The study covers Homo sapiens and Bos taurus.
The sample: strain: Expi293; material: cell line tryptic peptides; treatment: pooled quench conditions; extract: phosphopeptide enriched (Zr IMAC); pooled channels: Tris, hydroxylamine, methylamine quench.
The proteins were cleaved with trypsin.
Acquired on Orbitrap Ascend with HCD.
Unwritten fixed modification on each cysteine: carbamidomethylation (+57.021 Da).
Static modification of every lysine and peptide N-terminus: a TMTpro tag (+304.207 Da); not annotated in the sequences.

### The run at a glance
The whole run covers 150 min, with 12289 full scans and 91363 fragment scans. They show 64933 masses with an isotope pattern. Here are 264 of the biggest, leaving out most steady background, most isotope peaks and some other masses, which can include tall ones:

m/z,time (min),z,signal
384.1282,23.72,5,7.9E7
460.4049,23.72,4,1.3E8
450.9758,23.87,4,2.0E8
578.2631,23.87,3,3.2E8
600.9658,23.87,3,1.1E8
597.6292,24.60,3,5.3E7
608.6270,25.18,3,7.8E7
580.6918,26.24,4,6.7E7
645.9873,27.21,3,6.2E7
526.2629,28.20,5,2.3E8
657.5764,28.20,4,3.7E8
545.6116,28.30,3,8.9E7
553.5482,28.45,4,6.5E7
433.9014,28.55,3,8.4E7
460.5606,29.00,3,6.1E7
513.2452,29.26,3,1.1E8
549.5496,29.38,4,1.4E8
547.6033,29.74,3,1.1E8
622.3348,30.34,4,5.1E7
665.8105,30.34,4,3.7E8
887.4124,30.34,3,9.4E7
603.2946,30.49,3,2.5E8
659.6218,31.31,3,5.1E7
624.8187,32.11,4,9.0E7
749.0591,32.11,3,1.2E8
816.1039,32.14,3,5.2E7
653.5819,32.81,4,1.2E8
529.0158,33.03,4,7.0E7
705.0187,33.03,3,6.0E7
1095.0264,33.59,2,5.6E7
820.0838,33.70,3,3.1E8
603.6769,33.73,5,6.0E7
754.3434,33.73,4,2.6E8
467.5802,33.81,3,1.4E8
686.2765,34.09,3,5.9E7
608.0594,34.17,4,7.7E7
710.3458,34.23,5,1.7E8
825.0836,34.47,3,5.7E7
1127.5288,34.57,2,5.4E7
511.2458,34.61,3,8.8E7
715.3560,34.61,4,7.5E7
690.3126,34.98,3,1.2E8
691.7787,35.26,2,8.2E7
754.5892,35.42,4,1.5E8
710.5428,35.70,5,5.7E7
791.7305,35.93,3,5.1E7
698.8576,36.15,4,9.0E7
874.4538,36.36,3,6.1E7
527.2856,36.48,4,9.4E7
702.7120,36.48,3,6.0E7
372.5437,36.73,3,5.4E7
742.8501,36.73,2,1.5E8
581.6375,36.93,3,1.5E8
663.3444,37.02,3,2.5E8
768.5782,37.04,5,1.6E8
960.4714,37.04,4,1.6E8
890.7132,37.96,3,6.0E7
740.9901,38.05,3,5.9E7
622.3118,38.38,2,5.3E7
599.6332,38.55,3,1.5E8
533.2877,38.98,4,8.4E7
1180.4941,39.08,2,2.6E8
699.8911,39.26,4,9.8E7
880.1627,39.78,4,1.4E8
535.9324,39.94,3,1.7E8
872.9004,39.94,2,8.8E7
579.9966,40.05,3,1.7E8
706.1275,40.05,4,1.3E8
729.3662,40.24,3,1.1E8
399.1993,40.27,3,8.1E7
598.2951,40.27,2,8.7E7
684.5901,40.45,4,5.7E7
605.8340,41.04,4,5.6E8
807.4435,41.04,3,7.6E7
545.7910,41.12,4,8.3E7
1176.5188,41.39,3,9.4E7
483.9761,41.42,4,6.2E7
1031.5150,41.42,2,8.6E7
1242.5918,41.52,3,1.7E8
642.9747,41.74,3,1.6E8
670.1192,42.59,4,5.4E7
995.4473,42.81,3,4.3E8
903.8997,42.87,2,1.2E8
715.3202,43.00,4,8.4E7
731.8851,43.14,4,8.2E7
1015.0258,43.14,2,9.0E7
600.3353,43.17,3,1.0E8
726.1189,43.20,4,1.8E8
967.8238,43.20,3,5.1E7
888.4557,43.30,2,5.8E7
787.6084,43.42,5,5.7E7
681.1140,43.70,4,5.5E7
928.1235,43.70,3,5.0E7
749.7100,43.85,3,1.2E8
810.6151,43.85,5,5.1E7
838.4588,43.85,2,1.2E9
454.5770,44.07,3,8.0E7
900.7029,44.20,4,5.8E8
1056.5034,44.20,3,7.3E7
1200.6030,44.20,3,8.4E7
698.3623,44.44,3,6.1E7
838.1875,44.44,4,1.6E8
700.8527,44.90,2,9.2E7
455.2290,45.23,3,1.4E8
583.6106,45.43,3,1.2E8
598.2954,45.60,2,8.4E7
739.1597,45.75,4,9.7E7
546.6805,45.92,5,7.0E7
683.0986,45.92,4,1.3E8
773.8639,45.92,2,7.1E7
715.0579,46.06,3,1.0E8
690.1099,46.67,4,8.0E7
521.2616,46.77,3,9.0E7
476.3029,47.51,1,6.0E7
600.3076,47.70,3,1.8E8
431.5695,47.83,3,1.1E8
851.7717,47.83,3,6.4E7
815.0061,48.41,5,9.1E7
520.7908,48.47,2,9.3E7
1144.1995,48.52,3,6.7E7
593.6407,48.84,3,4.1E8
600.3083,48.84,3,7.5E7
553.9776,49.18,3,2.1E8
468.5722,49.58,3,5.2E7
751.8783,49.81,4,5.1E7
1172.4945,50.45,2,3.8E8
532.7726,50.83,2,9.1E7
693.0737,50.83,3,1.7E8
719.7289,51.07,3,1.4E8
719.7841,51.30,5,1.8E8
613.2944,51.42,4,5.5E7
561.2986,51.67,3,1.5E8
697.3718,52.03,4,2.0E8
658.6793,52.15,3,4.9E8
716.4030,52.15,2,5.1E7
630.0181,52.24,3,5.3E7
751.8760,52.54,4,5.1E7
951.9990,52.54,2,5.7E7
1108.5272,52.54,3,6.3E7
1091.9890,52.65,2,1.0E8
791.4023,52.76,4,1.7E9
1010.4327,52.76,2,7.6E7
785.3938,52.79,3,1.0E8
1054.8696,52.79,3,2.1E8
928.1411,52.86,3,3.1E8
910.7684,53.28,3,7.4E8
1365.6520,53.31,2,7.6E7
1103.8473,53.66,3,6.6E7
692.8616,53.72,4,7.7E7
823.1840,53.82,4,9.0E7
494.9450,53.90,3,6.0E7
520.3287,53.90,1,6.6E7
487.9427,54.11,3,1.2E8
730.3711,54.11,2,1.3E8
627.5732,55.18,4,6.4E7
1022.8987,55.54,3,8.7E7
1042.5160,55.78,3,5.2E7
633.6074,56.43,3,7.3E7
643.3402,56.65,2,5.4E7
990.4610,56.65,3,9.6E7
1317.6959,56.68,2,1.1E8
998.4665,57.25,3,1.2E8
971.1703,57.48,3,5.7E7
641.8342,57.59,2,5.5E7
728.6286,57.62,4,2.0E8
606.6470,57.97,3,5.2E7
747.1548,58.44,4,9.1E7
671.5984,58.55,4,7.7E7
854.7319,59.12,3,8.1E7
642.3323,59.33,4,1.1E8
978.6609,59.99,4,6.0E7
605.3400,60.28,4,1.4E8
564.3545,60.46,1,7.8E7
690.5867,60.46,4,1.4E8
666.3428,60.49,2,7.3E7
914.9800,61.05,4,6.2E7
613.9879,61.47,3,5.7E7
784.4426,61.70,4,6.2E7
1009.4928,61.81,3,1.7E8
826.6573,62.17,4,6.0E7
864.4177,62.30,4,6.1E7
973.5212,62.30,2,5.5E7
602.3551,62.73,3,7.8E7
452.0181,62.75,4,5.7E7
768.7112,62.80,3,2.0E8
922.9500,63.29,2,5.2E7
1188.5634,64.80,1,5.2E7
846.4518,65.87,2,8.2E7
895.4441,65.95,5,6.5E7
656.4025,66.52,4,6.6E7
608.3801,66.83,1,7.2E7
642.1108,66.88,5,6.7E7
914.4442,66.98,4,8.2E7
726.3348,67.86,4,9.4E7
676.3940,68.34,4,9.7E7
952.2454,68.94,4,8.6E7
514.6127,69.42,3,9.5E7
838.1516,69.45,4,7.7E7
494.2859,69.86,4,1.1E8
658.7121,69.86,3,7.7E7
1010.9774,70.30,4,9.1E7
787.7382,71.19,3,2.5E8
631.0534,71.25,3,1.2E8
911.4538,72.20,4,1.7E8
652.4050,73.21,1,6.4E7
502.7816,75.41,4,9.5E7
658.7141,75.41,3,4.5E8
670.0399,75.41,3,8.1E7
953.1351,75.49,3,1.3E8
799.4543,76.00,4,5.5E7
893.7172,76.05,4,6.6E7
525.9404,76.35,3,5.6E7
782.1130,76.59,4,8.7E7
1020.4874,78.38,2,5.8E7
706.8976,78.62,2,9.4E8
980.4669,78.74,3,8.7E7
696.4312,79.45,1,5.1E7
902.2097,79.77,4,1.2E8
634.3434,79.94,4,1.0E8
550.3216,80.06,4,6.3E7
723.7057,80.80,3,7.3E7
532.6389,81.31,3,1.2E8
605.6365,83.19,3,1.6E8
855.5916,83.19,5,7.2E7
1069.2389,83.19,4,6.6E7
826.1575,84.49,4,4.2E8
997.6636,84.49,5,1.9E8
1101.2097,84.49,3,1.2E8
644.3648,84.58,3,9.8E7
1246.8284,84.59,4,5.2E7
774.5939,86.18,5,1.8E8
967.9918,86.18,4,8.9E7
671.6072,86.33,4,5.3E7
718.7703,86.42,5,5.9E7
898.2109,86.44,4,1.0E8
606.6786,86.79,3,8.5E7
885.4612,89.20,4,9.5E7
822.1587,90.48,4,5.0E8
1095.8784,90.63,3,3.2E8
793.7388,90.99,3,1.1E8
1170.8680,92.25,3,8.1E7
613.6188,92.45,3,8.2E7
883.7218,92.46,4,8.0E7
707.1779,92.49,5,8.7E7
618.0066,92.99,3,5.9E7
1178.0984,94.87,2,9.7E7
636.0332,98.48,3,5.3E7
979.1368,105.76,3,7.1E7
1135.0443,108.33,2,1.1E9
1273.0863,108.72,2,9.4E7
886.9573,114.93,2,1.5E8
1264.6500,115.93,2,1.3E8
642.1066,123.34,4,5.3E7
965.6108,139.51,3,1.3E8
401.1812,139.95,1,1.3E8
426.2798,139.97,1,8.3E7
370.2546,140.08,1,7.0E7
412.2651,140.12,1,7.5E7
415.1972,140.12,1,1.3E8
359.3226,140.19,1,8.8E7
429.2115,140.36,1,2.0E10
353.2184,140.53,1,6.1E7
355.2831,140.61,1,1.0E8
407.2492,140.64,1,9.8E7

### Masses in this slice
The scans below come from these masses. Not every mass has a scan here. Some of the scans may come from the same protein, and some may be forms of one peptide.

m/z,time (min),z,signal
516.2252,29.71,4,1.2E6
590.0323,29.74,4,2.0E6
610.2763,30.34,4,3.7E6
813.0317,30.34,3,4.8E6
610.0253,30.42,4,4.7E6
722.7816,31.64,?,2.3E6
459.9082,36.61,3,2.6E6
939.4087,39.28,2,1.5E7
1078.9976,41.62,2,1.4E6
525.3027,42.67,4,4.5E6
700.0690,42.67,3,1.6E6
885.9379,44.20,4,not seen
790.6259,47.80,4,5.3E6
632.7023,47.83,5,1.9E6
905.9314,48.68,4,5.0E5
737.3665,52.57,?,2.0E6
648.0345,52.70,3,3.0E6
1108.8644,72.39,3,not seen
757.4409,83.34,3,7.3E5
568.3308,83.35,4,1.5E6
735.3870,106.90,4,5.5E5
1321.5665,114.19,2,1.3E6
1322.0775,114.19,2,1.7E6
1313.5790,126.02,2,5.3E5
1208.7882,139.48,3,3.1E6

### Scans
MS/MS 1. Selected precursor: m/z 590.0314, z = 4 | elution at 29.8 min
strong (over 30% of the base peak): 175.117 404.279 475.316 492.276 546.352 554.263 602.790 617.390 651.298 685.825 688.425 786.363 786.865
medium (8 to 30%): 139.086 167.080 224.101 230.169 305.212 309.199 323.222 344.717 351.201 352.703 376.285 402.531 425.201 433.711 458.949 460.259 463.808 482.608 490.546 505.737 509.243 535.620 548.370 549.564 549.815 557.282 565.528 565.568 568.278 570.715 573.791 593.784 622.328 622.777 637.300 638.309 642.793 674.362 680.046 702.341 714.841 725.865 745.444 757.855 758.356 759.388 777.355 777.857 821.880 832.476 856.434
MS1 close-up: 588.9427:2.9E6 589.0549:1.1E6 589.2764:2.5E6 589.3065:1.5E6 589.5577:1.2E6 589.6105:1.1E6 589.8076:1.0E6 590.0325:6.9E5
Candidates:
* VAAAAGSGPS[Phospho]PPGSPGHDRER | 98%
Explained peaks: y1 +R = 175.117 | y3 +RE = 460.259 | y7(2+) = 433.711 | y9(2+) +GS = 505.737 | y10(2+) +P = 554.263 | y11(2+) +P = 602.790 | b1 +V = 404.279 | b2 +A = 475.316 | b3 +A = 546.352 | b4 +A = 617.390 | b5 +A = 688.425 | b6 +G = 745.444 | b7 +S = 832.476 | y7-NH3(2+) = 425.201 | y11-H2O(2+) = 593.784 | y12-H3PO4(2+) = 637.300 | y13-H3PO4(2+) = 685.825 | y15-H3PO4(2+) = 757.855 | y16-H3PO4(2+) = 786.363 | y17-H3PO4(2+) = 821.880 | a1 = 376.285 | intact tag = 305.212 | y15-H3PO4(2+) M+1 = 758.356 | y16-H3PO4(2+) M+1 = 786.865

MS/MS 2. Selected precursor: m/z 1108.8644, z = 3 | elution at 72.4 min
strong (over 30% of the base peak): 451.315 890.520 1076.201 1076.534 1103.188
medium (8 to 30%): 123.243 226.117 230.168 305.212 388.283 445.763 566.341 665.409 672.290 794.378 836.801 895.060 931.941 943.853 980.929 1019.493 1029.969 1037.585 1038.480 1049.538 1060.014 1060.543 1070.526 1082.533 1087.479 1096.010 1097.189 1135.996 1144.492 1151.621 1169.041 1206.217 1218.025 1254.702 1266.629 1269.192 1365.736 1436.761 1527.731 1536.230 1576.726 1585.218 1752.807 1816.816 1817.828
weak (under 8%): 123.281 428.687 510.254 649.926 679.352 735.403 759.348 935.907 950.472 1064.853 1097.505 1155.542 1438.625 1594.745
Candidates:
* SSAEDRS[Phospho]PENTGSSVAVDNFPQVDK | 99%
Explained peaks: y1 +K = 451.315 | y2 +D = 566.341 | y3 +V = 665.409 | y5 +PQ = 890.520 | y5(2+) = 445.763 | y6 +F = 1037.585 | y7 +N = 1151.621 | y10 +AVD = 1436.761 | b4 = 679.352 | b5 +D = 794.378 | b6 +R = 950.472 | b9(2+) +S[Phospho]PE = 672.290 | b18(2+) = 1087.479 | b19(2+) +N = 1144.492 | b20(2+) +F = 1218.025 | b7-H3PO4 = 1019.493 | b7-H3PO4(2+) = 510.254 | b12-H3PO4(2+) = 759.348 | b15-H2O(2+) = 935.907 | b18-H3PO4(2+) = 1038.480 | b20-H3PO4(2+) = 1169.041 | prec-H3PO4(3+) = 1076.201 | prec-NH3(3+) = 1103.188 | int(PQ) = 226.117 | intact tag = 305.212 | prec-H3PO4(3+) M+1 = 1076.534

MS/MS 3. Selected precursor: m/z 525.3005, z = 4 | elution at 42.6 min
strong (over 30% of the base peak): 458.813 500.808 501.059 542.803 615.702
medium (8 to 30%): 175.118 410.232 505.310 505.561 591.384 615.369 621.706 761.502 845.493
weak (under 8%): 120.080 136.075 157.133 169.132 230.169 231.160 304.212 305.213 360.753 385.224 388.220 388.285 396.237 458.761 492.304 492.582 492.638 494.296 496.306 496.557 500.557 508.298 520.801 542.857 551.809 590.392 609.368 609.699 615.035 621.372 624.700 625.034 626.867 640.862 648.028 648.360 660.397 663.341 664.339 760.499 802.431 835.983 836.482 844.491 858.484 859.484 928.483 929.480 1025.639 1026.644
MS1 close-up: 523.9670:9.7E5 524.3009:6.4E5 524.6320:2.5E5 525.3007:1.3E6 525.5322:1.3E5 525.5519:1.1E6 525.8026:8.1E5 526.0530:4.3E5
Candidates:
* RQTEPVS[Phospho]PVLKR | 99%
Explained peaks: y1 +R = 175.118 | y2(2+) +K = 304.212 | y3(2+) +L = 360.753 | y5(2+) +PV = 458.813 | b1(2+) +R = 231.160 | b4(2+) +QTE = 410.232 | b5(2+) +P = 458.761 | y2-NH3 = 590.392 | y7-H3PO4(2+) = 542.857 | y8-H3PO4(2+) = 591.384 | b4-NH3 = 802.431 | b7-H3PO4(2+) = 542.803 | b9-H3PO4(2+) = 640.862 | prec-H3PO4(4+) = 500.808 | prec-H2O(4+) = 520.801 | intact tag = 305.213 | prec-H3PO4(4+) M+1 = 501.059

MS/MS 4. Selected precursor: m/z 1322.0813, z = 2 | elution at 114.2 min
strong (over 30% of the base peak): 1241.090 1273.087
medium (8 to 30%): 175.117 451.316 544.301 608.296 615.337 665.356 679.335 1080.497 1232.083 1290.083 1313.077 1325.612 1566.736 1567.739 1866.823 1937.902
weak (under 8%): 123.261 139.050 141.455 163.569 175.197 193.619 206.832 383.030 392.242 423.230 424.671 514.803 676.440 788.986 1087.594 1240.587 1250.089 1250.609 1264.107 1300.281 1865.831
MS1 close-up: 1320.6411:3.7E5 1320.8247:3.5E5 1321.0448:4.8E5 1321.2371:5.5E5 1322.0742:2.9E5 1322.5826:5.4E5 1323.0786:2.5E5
Candidates:
* SM[Oxidation]S[Phospho]APSDLEMIGNEDLEFTR with an M+1 precursor | 85%
Explained peaks: y1 +R = 175.117 | y3 +FT = 423.230 | y5 +LE = 665.356 | y9 = 1080.497 | y13 = 1566.736 | y16 +PSD = 1865.831 | b1 +S = 392.242 | b3-H3PO4 = 608.296 | b4-H3PO4 = 679.335 | prec-NH3(2+) = 1313.077 | y13 M+1 = 1567.739 | y16 M+1 = 1866.823

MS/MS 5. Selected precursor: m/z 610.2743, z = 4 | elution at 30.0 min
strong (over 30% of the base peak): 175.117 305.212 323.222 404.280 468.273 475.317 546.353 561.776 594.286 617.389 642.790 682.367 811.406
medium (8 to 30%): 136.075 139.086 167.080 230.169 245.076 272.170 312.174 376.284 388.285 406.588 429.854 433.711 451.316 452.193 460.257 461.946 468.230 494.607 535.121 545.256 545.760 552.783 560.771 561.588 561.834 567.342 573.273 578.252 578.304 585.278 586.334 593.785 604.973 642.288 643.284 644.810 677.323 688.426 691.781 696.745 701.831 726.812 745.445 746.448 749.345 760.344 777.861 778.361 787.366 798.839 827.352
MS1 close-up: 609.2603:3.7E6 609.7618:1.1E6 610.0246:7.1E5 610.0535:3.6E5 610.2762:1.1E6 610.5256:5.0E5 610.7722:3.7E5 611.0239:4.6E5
Candidates:
* VAAAAGSGPS[Phospho]PPGS[Phospho]PGHDRER with an M+1 precursor | 75%
* VAAAAGS[Phospho]GPSPPGS[Phospho]PGHDRER with an M+1 precursor | 20%
Explained peaks (top candidate): y1 +R = 175.117 | y3 +RE = 460.257 | y7(2+) = 433.711 | b1 +V = 404.280 | b2 +A = 475.317 | b3 +A = 546.353 | b4 +A = 617.389 | b5 +A = 688.426 | b6 +G = 745.445 | y10-H3PO4(2+) = 545.256 | y11-H3PO4(2+) = 593.785 | a1 = 376.284 | intact tag = 305.212 | y10-H3PO4(2+) M+1 = 545.760 | y11-H3PO4(2+) M+1 = 594.286 | b6 M+1 = 746.448

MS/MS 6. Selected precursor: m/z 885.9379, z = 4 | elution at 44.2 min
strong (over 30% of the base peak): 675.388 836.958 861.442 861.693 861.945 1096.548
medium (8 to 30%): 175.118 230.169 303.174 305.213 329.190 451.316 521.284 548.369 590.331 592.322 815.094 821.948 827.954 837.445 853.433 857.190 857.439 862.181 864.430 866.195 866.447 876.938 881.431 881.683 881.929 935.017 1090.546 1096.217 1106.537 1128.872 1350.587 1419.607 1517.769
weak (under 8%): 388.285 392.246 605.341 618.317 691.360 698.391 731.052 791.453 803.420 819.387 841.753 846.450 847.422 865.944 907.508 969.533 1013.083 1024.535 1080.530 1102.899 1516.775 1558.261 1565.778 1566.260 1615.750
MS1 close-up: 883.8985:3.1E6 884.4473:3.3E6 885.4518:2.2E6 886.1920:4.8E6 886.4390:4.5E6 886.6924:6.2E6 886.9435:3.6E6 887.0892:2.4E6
Candidates:
* SEAPNSSEEDS[Phospho]PIKSDKESVEQR | 90%
Explained peaks: y1 +R = 175.118 | y2 +Q = 303.174 | y5 +SVE = 618.317 | y7(2+) +KE = 590.331 | y9(2+) +SD = 691.360 | y10(2+) +K = 907.508 | y10(3+) = 605.341 | y12(3+) +PI = 675.388 | y13(3+) +S[Phospho] = 731.052 | b1 +S = 392.246 | b2 +E = 521.284 | b3 +A = 592.322 | b5 +PN = 803.420 | b10 = 1350.587 | y22-H2O(2+) = 1566.260 | b11-H3PO4 = 1419.607 | prec-H3PO4(4+) = 861.442 | prec-H2O(4+) = 881.431 | prec-NH3(4+) = 881.683 | intact tag = 305.213 | prec-H3PO4(4+) M+1 = 861.693 | prec-H3PO4(4+) M+2 = 861.945 | prec-NH3(4+) M+1 = 881.929

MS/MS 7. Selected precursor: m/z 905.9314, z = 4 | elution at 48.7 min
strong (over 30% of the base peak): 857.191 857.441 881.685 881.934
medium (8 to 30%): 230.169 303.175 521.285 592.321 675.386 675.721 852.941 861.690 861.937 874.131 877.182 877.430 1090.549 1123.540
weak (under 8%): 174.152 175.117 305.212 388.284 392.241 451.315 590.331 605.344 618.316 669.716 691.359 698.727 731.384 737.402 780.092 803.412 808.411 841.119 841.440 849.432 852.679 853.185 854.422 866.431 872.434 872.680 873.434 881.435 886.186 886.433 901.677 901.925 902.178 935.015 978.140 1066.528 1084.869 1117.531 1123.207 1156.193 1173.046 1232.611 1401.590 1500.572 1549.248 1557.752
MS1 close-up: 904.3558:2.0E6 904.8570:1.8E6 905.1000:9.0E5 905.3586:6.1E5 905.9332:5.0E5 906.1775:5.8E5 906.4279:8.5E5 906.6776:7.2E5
Candidates:
* SEAPNS[Phospho]SEEDS[Phospho]PIKSDKESVEQR | 45%
* SEAPNSS[Phospho]EEDS[Phospho]PIKSDKESVEQR | 20%
* SEAPNS[Phospho]S[Phospho]EEDSPIKSDKESVEQR | 10%
* SEAPNSSEEDS[Phospho]PIKS[Phospho]DKESVEQR | 5%
Explained peaks (top candidate): y1 +R = 175.117 | y2 +Q = 303.175 | y5 +SVE = 618.316 | y7(2+) +KE = 590.331 | y9(2+) +SD = 691.359 | y10(3+) +K = 605.344 | y12(3+) +PI = 675.386 | b1 +S = 392.241 | b2 +E = 521.285 | b3 +A = 592.321 | b5 +PN = 803.412 | b6-H3PO4 = 872.434 | prec-H3PO4(4+) = 881.435 | prec-NH3(4+) = 901.677 | intact tag = 305.212 | y12(3+) M+1 = 675.721 | prec-NH3(4+) M+1 = 901.925 | prec-NH3(4+) M+2 = 902.178

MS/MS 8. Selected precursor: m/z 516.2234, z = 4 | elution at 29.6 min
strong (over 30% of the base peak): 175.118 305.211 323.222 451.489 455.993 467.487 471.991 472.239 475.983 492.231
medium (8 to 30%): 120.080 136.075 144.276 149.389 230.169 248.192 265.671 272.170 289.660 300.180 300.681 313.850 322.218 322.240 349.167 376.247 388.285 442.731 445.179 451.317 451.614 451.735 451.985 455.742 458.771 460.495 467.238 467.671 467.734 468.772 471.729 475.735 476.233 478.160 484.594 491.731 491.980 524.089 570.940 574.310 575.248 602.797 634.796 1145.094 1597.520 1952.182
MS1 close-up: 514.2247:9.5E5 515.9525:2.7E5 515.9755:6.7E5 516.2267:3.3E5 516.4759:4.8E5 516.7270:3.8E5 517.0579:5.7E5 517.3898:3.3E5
Candidates: no peptide assigned

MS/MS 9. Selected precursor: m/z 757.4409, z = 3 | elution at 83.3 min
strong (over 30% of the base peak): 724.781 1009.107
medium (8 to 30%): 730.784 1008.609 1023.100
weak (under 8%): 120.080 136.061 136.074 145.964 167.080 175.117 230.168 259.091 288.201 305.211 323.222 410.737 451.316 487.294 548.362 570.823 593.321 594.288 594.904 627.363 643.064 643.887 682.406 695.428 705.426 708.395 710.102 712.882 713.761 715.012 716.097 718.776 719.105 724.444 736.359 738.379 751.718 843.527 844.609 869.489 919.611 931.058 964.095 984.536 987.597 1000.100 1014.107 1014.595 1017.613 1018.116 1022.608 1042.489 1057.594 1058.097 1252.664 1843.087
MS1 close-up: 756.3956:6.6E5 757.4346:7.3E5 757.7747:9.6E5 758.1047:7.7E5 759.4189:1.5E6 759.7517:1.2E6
Candidates:
* KLS[Phospho]LRPTVAELQAR | 90%
Explained peaks: y1 +R = 175.117 | y4 +LQA = 487.294 | y9 = 984.536 | y10(2+) +R = 570.823 | y11(2+) +L = 627.363 | b5(2+) = 643.887 | b3-H3PO4 = 919.611 | b5-H3PO4(2+) = 594.904 | b10-H3PO4(2+) = 843.527 | b12-H3PO4(2+) = 964.095 | prec-H3PO4(3+) = 724.781 | intact tag = 305.211

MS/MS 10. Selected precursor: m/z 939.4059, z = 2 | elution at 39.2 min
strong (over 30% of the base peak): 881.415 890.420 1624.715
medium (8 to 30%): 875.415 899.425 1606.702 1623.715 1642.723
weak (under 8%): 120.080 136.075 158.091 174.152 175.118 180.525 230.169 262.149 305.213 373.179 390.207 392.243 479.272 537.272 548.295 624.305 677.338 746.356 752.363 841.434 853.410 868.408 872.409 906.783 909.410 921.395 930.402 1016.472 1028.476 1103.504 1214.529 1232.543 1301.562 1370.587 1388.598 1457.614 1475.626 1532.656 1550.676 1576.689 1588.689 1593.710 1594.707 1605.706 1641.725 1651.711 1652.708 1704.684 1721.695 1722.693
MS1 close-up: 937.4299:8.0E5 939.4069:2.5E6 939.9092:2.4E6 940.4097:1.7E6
Candidates:
* SSS[Phospho]ESYTQSFQSR | 98%
Explained peaks: y1 +R = 175.118 | y2 +S = 262.149 | y3 +Q = 390.207 | y4 +F = 537.272 | y5 +S = 624.305 | y6 +Q = 752.363 | y7 +T = 853.410 | y8 +Y = 1016.472 | y9 +S = 1103.504 | y10 +E = 1232.543 | b1 +S = 392.243 | b2 +S = 479.272 | y1-NH3 = 158.091 | y3-NH3 = 373.179 | y10-H2O = 1214.529 | y11-H3PO4 = 1301.562 | y12-H3PO4 = 1388.598 | b3-H3PO4 = 548.295 | b4-H3PO4 = 677.338 | b7-H3PO4 = 1028.476 | prec-H3PO4(2+) = 890.420 | prec-H2O(2+) = 930.402 | imm F = 120.080 | imm Y = 136.075 | intact tag = 305.213

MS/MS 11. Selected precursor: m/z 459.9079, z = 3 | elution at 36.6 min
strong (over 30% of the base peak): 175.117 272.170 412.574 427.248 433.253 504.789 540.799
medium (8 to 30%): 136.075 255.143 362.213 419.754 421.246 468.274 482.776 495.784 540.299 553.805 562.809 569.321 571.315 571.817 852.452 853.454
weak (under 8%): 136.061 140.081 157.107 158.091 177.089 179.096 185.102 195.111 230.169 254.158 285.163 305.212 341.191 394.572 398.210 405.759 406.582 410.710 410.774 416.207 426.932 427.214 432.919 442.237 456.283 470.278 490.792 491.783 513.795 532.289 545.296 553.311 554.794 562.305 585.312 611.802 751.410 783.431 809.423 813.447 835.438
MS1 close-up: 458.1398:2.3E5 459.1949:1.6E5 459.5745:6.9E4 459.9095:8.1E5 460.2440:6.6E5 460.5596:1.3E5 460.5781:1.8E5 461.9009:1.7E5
Candidates:
* YTLRTS[Phospho]PR | 99%
Explained peaks: y1 +R = 175.117 | y2 +P = 272.170 | b1 +Y = 468.274 | b2 +T = 569.321 | b4(2+) +LR = 419.754 | b5(2+) +T = 470.278 | y1-H2O = 157.107 | y1-NH3 = 158.091 | y2-H2O = 254.158 | y2-NH3 = 255.143 | y3-H3PO4 = 341.191 | y4-H3PO4 = 442.237 | b6-H3PO4(2+) = 504.789 | b7-H3PO4(2+) = 553.311 | prec-H3PO4(3+) = 427.248 | imm Y = 136.075 | intact tag = 305.212

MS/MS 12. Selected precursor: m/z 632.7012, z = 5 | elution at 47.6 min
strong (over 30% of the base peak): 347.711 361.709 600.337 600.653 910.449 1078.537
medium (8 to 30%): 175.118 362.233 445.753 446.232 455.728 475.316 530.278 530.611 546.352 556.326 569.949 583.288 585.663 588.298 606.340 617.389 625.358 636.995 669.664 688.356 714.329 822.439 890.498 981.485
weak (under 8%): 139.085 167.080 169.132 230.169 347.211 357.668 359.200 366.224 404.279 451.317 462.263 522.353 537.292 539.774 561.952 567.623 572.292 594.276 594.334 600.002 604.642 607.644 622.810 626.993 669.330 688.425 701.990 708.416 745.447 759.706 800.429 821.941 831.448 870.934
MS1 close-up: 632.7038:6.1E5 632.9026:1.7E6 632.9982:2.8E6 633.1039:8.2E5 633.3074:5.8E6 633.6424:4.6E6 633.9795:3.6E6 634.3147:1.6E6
Candidates:
* VAAAAGS[Phospho]GPS[Phospho]PPGSPGHDRERQPLLDR | 30%
* VAAAAGSGPS[Phospho]PPGS[Phospho]PGHDRERQPLLDR | 30%
* VAAAAGS[Phospho]GPSPPGS[Phospho]PGHDRERQPLLDR | 30%
Explained peaks (top candidate): y1 +R = 175.118 | y13(3+) = 530.278 | b1 +V = 404.279 | b2 +A = 475.316 | b3 +A = 546.352 | b4 +A = 617.389 | b5 +A = 688.425 | b6 +G = 745.447 | y13(3+) M+1 = 530.611

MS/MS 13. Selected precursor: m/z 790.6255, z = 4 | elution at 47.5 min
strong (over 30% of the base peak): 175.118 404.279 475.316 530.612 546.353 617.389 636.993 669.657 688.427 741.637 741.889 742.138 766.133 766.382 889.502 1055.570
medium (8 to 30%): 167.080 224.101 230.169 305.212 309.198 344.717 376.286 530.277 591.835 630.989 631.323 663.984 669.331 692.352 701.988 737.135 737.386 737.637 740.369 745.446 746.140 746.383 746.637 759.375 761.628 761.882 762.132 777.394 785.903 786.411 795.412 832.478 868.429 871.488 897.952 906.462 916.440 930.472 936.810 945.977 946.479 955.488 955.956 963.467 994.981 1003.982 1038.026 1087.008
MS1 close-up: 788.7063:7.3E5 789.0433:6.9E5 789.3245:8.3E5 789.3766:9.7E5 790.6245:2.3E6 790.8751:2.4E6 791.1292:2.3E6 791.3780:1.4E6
Relative to scan 1, the neutral mass is about 802.38 Da heavier. The peaks in common include that scan's b1, b2, b3, b4, b5, b6, b7 and y1. Moved by the same mass, divided by the ion's charge: that scan's y11(2+) to 1003.982 (y17(2+) here).
Candidates:
* VAAAAGSGPS[Phospho]PPGS[Phospho]PGHDRERQPLLDR | 99%
Explained peaks: y1 +R = 175.118 | y9(2+) = 591.835 | y12(2+) +GHD = 746.383 | y13(3+) +P = 530.277 | y17(2+) = 1003.982 | y17(3+) = 669.657 | b1 +V = 404.279 | b2 +A = 475.316 | b3 +A = 546.353 | b4 +A = 617.389 | b5 +A = 688.427 | b6 +G = 745.446 | b7 +S = 832.478 | b8 +G = 889.502 | y12-H2O(2+) = 737.386 | y13-H2O(2+) = 785.903 | y16-H3PO4(2+) = 906.462 | y19-H3PO4(2+) = 1087.008 | b8-H2O = 871.488 | b10-H3PO4 = 1055.570 | a1 = 376.286 | prec-H3PO4(4+) = 766.133 | intact tag = 305.212 | y13(3+) M+1 = 530.612 | prec-H3PO4(4+) M+1 = 766.382 | y13-H2O(2+) M+1 = 786.411

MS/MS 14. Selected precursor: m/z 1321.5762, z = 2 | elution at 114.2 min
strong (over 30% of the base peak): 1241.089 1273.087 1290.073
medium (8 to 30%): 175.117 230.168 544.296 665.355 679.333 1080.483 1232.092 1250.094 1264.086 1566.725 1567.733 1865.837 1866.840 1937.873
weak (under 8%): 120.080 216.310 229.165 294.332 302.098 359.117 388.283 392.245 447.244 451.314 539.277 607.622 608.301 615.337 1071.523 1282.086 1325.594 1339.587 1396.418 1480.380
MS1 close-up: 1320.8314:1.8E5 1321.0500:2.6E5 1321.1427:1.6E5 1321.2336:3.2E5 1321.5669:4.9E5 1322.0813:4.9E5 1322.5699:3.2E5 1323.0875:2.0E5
Candidates:
* SM[Oxidation]S[Phospho]APSDLEMIGNEDLEFTR | 90%
Explained peaks: y1 +R = 175.117 | y5 = 665.355 | y9 = 1080.483 | y13 = 1566.725 | y16 +PSD = 1865.837 | b1 +S = 392.245 | b2 +M[Oxidation] = 539.277 | b3-H3PO4 = 608.301 | b4-H3PO4 = 679.333 | imm F = 120.080 | y13 M+1 = 1567.733

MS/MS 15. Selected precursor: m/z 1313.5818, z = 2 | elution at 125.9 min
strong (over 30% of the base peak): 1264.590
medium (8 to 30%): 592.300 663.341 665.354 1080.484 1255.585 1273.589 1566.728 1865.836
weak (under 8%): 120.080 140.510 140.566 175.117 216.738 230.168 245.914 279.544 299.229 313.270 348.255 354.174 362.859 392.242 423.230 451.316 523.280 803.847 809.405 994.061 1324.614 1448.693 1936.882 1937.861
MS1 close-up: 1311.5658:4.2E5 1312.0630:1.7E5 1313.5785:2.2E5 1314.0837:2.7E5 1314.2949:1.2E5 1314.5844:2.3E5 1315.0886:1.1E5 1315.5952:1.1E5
Compared with scan 14, the neutral mass is about 15.99 Da lighter. The peaks in common include that scan's b1, y1, y5, y9, y13 and y16. Shifted by that mass: that scan's b2 to 523.280.
Candidates:
* SMS[Phospho]APSDLEMIGNEDLEFTR | 99%
Explained peaks: y1 +R = 175.117 | y3 +FT = 423.230 | y5 +LE = 665.354 | y9 = 1080.484 | y11 +MI = 1324.614 | y13 +LE = 1566.728 | y16 +PSD = 1865.836 | y17 +A = 1936.882 | b1 +S = 392.242 | b2 +M = 523.280 | b3-H3PO4 = 592.300 | b4-H3PO4 = 663.341 | b11-H3PO4 = 1448.693 | prec-H3PO4(2+) = 1264.590 | imm F = 120.080

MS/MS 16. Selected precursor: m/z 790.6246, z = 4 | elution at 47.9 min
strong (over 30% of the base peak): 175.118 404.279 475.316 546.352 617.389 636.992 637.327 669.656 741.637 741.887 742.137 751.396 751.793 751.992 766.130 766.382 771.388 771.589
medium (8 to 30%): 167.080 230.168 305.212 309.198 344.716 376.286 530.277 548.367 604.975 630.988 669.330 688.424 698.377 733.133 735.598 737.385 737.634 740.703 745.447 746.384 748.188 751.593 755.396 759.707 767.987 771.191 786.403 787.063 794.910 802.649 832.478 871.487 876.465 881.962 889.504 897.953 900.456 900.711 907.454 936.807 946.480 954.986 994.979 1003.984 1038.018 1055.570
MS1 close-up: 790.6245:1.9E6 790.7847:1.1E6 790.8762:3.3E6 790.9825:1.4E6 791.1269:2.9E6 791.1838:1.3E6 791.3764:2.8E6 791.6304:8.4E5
The same precursor as scan 13 and at about the same time. Recurring here: scan 13's b5, b6, b7, b8, y1, y12(2+), y13(3+) and y17(3+).
Candidates:
* VAAAAGSGPS[Phospho]PPGS[Phospho]PGHDRERQPLLDR | 90%
Explained peaks: y1 +R = 175.118 | y12(2+) = 746.384 | y13(2+) +P = 794.910 | y13(3+) = 530.277 | y17(3+) = 669.656 | b1 +V = 404.279 | b2 +A = 475.316 | b3 +A = 546.352 | b4 +A = 617.389 | b5 +A = 688.424 | b6 +G = 745.447 | b7 +S = 832.478 | b8 +G = 889.504 | y12-H2O(2+) = 737.385 | y13-NH3(2+) = 786.403 | y17-H3PO4(2+) = 954.986 | b8-H2O = 871.487 | b10-H3PO4 = 1055.570 | a1 = 376.286 | prec-H3PO4(4+) = 766.130 | intact tag = 305.212 | prec-H3PO4(4+) M+1 = 766.382

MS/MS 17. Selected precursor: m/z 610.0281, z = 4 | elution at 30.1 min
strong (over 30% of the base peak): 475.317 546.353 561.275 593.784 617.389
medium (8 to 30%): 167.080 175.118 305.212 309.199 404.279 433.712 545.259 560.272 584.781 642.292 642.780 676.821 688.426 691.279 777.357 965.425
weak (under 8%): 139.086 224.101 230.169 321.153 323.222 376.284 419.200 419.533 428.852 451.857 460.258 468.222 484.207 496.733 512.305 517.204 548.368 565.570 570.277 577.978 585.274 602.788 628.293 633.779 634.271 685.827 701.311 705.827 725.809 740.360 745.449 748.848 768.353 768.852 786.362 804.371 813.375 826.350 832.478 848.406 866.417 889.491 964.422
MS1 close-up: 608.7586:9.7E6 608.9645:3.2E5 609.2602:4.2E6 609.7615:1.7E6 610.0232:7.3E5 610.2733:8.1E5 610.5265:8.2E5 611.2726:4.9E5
Compared with scan 1, this peptide measures about 79.99 Da heavier. The peaks in common include that scan's b3, b4, b5, b6, b7, y1, y3 and y7(2+).
Candidates:
* VAAAAGSGPS[Phospho]PPGS[Phospho]PGHDRER | 98%
Explained peaks: y1 +R = 175.118 | y3 +RE = 460.258 | y7 = 866.417 | y7(2+) = 433.712 | y11(3+) = 428.852 | b1 +V = 404.279 | b2 +A = 475.317 | b3 +A = 546.353 | b4 +A = 617.389 | b5 +A = 688.426 | b6 +G = 745.449 | b7 +S = 832.478 | b8 +G = 889.491 | y7-H2O = 848.406 | y8-H3PO4(2+) = 468.222 | y9-H3PO4(2+) = 496.733 | y10-H3PO4(2+) = 545.259 | y11-H3PO4(2+) = 593.784 | y13-H3PO4(2+) = 725.809 | y16-H3PO4(2+) = 826.350 | a1 = 376.284 | intact tag = 305.212

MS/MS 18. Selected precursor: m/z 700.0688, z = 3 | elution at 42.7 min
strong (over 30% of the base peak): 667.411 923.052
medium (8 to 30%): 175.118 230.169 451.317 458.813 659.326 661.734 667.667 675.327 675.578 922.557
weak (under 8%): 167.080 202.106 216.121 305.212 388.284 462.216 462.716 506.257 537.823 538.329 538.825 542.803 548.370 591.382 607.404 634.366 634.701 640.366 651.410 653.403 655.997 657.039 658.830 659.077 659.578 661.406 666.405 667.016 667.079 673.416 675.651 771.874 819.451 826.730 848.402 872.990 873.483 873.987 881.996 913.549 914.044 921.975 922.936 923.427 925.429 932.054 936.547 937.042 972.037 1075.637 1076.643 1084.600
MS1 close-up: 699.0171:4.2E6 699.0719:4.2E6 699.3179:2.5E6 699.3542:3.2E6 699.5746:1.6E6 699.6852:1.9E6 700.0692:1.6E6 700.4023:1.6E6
Candidates:
* RQTEPVS[Phospho]PVLKR | 90%
Explained peaks: y1 +R = 175.118 | y5(2+) = 458.813 | y8(2+) +PVS[Phospho] = 640.366 | b4 = 819.451 | y8-H3PO4(2+) = 591.382 | b7-H3PO4 = 1084.600 | b7-H3PO4(2+) = 542.803 | b11-H3PO4(2+) = 913.549 | prec-H3PO4(3+) = 667.411 | intact tag = 305.212

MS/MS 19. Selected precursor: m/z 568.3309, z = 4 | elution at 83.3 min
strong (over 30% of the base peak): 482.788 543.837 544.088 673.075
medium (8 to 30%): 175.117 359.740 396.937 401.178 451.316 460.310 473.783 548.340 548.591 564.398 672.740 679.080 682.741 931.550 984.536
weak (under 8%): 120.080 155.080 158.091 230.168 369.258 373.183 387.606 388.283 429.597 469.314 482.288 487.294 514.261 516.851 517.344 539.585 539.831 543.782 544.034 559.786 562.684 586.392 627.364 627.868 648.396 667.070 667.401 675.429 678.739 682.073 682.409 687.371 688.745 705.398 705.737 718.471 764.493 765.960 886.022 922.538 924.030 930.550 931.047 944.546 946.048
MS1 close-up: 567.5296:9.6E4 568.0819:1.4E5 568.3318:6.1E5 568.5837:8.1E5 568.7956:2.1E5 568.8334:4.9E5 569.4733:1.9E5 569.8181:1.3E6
The same neutral mass as scan 9, at another charge and at about the same time. Recurring here: that scan's y1, y4, y9 and y11(2+).
Candidates:
* KLS[Phospho]LRPTVAELQAR | 99%
Explained peaks: y1 +R = 175.117 | y4 +LQA = 487.294 | y6 +AE = 687.371 | y9 +PTV = 984.536 | y11(2+) +LR = 627.364 | b1(2+) +K = 369.258 | b5(3+) = 429.597 | y1-NH3 = 158.091 | b3-H3PO4(2+) = 460.310 | b4-H3PO4(2+) = 516.851 | prec-H3PO4(4+) = 543.837 | prec-H3PO4(4+) M+1 = 544.088 | y11(2+) M+1 = 627.868

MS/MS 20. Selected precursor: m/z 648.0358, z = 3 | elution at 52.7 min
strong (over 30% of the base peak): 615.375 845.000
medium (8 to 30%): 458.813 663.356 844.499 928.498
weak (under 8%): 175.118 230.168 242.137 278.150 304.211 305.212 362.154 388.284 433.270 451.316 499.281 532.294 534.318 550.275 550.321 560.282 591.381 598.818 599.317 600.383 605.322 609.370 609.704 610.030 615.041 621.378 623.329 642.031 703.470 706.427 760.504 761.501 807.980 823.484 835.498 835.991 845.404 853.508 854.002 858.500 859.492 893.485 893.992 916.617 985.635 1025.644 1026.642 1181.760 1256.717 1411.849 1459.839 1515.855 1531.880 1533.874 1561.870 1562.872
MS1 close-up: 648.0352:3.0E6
Relative to scan 3, the neutral mass is about 156.09 Da lighter. The peaks in common include that scan's y1, y2(2+) and y5(2+).
Candidates:
* QTEPVS[Phospho]PVLKR | 99%
Explained peaks: y1 +R = 175.118 | y2(2+) +K = 304.211 | y5 +PVL = 916.617 | y5(2+) = 458.813 | b1 +Q = 433.270 | b2 +T = 534.318 | b3 +E = 663.356 | y3-NH3 = 703.470 | y6-H3PO4 = 985.635 | y8-H3PO4 = 1181.760 | y8-H3PO4(2+) = 591.381 | y10-H3PO4 = 1411.849 | y10-H3PO4(2+) = 706.427 | b6-H3PO4 = 928.498 | b10-H3PO4(2+) = 835.498 | prec-H3PO4(3+) = 615.375 | prec-H2O(3+) = 642.031 | intact tag = 305.212

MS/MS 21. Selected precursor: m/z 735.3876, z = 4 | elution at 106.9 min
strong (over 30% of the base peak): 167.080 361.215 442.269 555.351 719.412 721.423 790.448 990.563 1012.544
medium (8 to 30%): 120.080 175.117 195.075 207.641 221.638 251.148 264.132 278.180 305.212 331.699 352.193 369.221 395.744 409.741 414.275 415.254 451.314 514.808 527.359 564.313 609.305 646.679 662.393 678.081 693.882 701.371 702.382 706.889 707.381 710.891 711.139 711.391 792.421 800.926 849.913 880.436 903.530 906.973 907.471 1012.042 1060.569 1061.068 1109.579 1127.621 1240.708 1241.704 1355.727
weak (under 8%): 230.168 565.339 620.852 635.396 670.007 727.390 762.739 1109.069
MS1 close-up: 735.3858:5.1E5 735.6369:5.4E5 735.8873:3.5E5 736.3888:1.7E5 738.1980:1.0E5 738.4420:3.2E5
Candidates:
* HLPS[Phospho]PPLTQEVDLHSIAGPPVPPR | 99%
Explained peaks: y1 +R = 175.117 | y3 +PP = 369.221 | y5 +PV = 565.339 | y6 +P = 662.393 | y6(2+) = 331.699 | y7 +G = 719.412 | y8 +A = 790.448 | y9 +I = 903.530 | y10 +S = 990.563 | y11 +H = 1127.621 | y11(2+) = 564.313 | y12 +L = 1240.708 | y12(2+) = 620.852 | y13 +D = 1355.727 | y15(2+) +EV = 792.421 | y17(2+) +TQ = 906.973 | y19(2+) +PL = 1012.042 | y20(2+) +P = 1060.569 | y20(3+) = 707.381 | b1 +H = 442.269 | b1(2+) = 221.638 | b2 +L = 555.351 | b2(2+) = 278.180 | b12(2+) = 849.913 | y3-NH3 = 352.193 | y7-NH3 = 702.382 | b4-H3PO4 = 721.423 | b4-H3PO4(2+) = 361.215 | b5-H3PO4(2+) = 409.741 | b7-H3PO4(2+) = 514.808 | b10-H3PO4(2+) = 693.882 | b12-H3PO4(2+) = 800.926 | a1 = 414.275 | a2 = 527.359 | prec-H3PO4(4+) = 710.891 | int(LH) = 251.148 | intact tag = 305.212 | prec-H3PO4(4+) M+1 = 711.139 | prec-H3PO4(4+) M+2 = 711.391 | y17(2+) M+1 = 907.471 | y20(2+) M+1 = 1061.068 | y12 M+1 = 1241.704

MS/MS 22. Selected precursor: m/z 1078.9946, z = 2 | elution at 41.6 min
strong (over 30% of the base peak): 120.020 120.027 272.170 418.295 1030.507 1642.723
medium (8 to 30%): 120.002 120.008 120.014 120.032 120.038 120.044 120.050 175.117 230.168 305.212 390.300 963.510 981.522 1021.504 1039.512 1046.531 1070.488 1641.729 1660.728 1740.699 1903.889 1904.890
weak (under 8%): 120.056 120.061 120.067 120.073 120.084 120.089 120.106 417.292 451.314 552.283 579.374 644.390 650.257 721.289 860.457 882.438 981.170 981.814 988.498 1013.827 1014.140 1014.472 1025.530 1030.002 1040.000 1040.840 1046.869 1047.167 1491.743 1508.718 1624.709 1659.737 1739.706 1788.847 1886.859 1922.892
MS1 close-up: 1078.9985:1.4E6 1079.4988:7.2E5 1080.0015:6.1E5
Candidates:
* IPESETESTASAPNS[Phospho]PR | 99%
Explained peaks: y1 +R = 175.117 | y2 +P = 272.170 | y5 +PNS[Phospho] = 650.257 | y6 +A = 721.289 | y16 = 1739.706 | b1 +I = 418.295 | b3 +PE = 644.390 | b5 +SE = 860.457 | y5-H3PO4 = 552.283 | y9-H3PO4 = 882.438 | y16-H3PO4 = 1641.729 | a1 = 390.300 | prec-H3PO4(2+) = 1030.002 | prec-NH3(2+) = 1070.488 | intact tag = 305.212

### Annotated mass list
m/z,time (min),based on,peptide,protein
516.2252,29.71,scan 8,unlabelled,-
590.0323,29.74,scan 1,VAAAAGSGPS[Phospho]PPGSPGHDRER,PI4K2A
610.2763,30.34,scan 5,VAAAAGSGPS[Phospho]PPGS[Phospho]PGHDRER with an M+1 precursor (site uncertain),PI4K2A
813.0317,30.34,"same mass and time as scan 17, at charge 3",VAAAAGSGPS[Phospho]PPGS[Phospho]PGHDRER,PI4K2A
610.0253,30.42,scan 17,VAAAAGSGPS[Phospho]PPGS[Phospho]PGHDRER,PI4K2A
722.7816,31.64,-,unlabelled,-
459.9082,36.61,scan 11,YTLRTS[Phospho]PR,ZZZ3
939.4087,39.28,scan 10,SSS[Phospho]ESYTQSFQSR,PI4K2A
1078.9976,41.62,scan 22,IPESETESTASAPNS[Phospho]PR,SOS1
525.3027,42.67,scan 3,RQTEPVS[Phospho]PVLKR,ZZZ3
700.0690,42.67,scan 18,RQTEPVS[Phospho]PVLKR,ZZZ3
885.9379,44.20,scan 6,SEAPNSSEEDS[Phospho]PIKSDKESVEQR,ZZZ3
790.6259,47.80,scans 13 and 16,VAAAAGSGPS[Phospho]PPGS[Phospho]PGHDRERQPLLDR,PI4K2A
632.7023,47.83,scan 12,VAAAAGS[Phospho]GPS[Phospho]PPGSPGHDRERQPLLDR (site uncertain),PI4K2A
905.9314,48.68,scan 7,SEAPNS[Phospho]SEEDS[Phospho]PIKSDKESVEQR (site uncertain),ZZZ3
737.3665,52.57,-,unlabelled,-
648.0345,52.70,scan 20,QTEPVS[Phospho]PVLKR,ZZZ3
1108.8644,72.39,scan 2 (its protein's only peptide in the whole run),SSAEDRS[Phospho]PENTGSSVAVDNFPQVDK,CCDC186 (rests on one peptide)
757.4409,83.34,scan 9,KLS[Phospho]LRPTVAELQAR,PHACTR2
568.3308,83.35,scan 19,KLS[Phospho]LRPTVAELQAR,PHACTR2
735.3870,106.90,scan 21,HLPS[Phospho]PPLTQEVDLHSIAGPPVPPR,SOS1
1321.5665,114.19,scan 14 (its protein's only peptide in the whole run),SM[Oxidation]S[Phospho]APSDLEMIGNEDLEFTR,HECTD4 (rests on one peptide)
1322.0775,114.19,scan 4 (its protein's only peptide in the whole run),SM[Oxidation]S[Phospho]APSDLEMIGNEDLEFTR with an M+1 precursor,HECTD4 (rests on one peptide)
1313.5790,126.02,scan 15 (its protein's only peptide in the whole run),SMS[Phospho]APSDLEMIGNEDLEFTR,HECTD4 (rests on one peptide)
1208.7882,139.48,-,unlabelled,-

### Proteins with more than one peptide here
- Scans 1, 5, 10, 12, 13, 16 and 17: 3 peptides of Phosphatidylinositol 4-kinase type 2-alpha (PI4K2A, Q9BTU6). These scans cover residues 38-64 and 460-472 of its 479 residues.
- Scans 3, 6, 7, 11, 18 and 20: 4 peptides of ZZ-type zinc finger-containing protein 3 (ZZZ3, Q8IYH5). These scans cover residues 107-118, 125-147 and 376-383 of its 903 residues.
- Scans 21 and 22: 2 peptides of Son of sevenless homolog 1 (SOS1, Q07889). These scans cover residues 1068-1084 and 1272-1295 of its 1333 residues.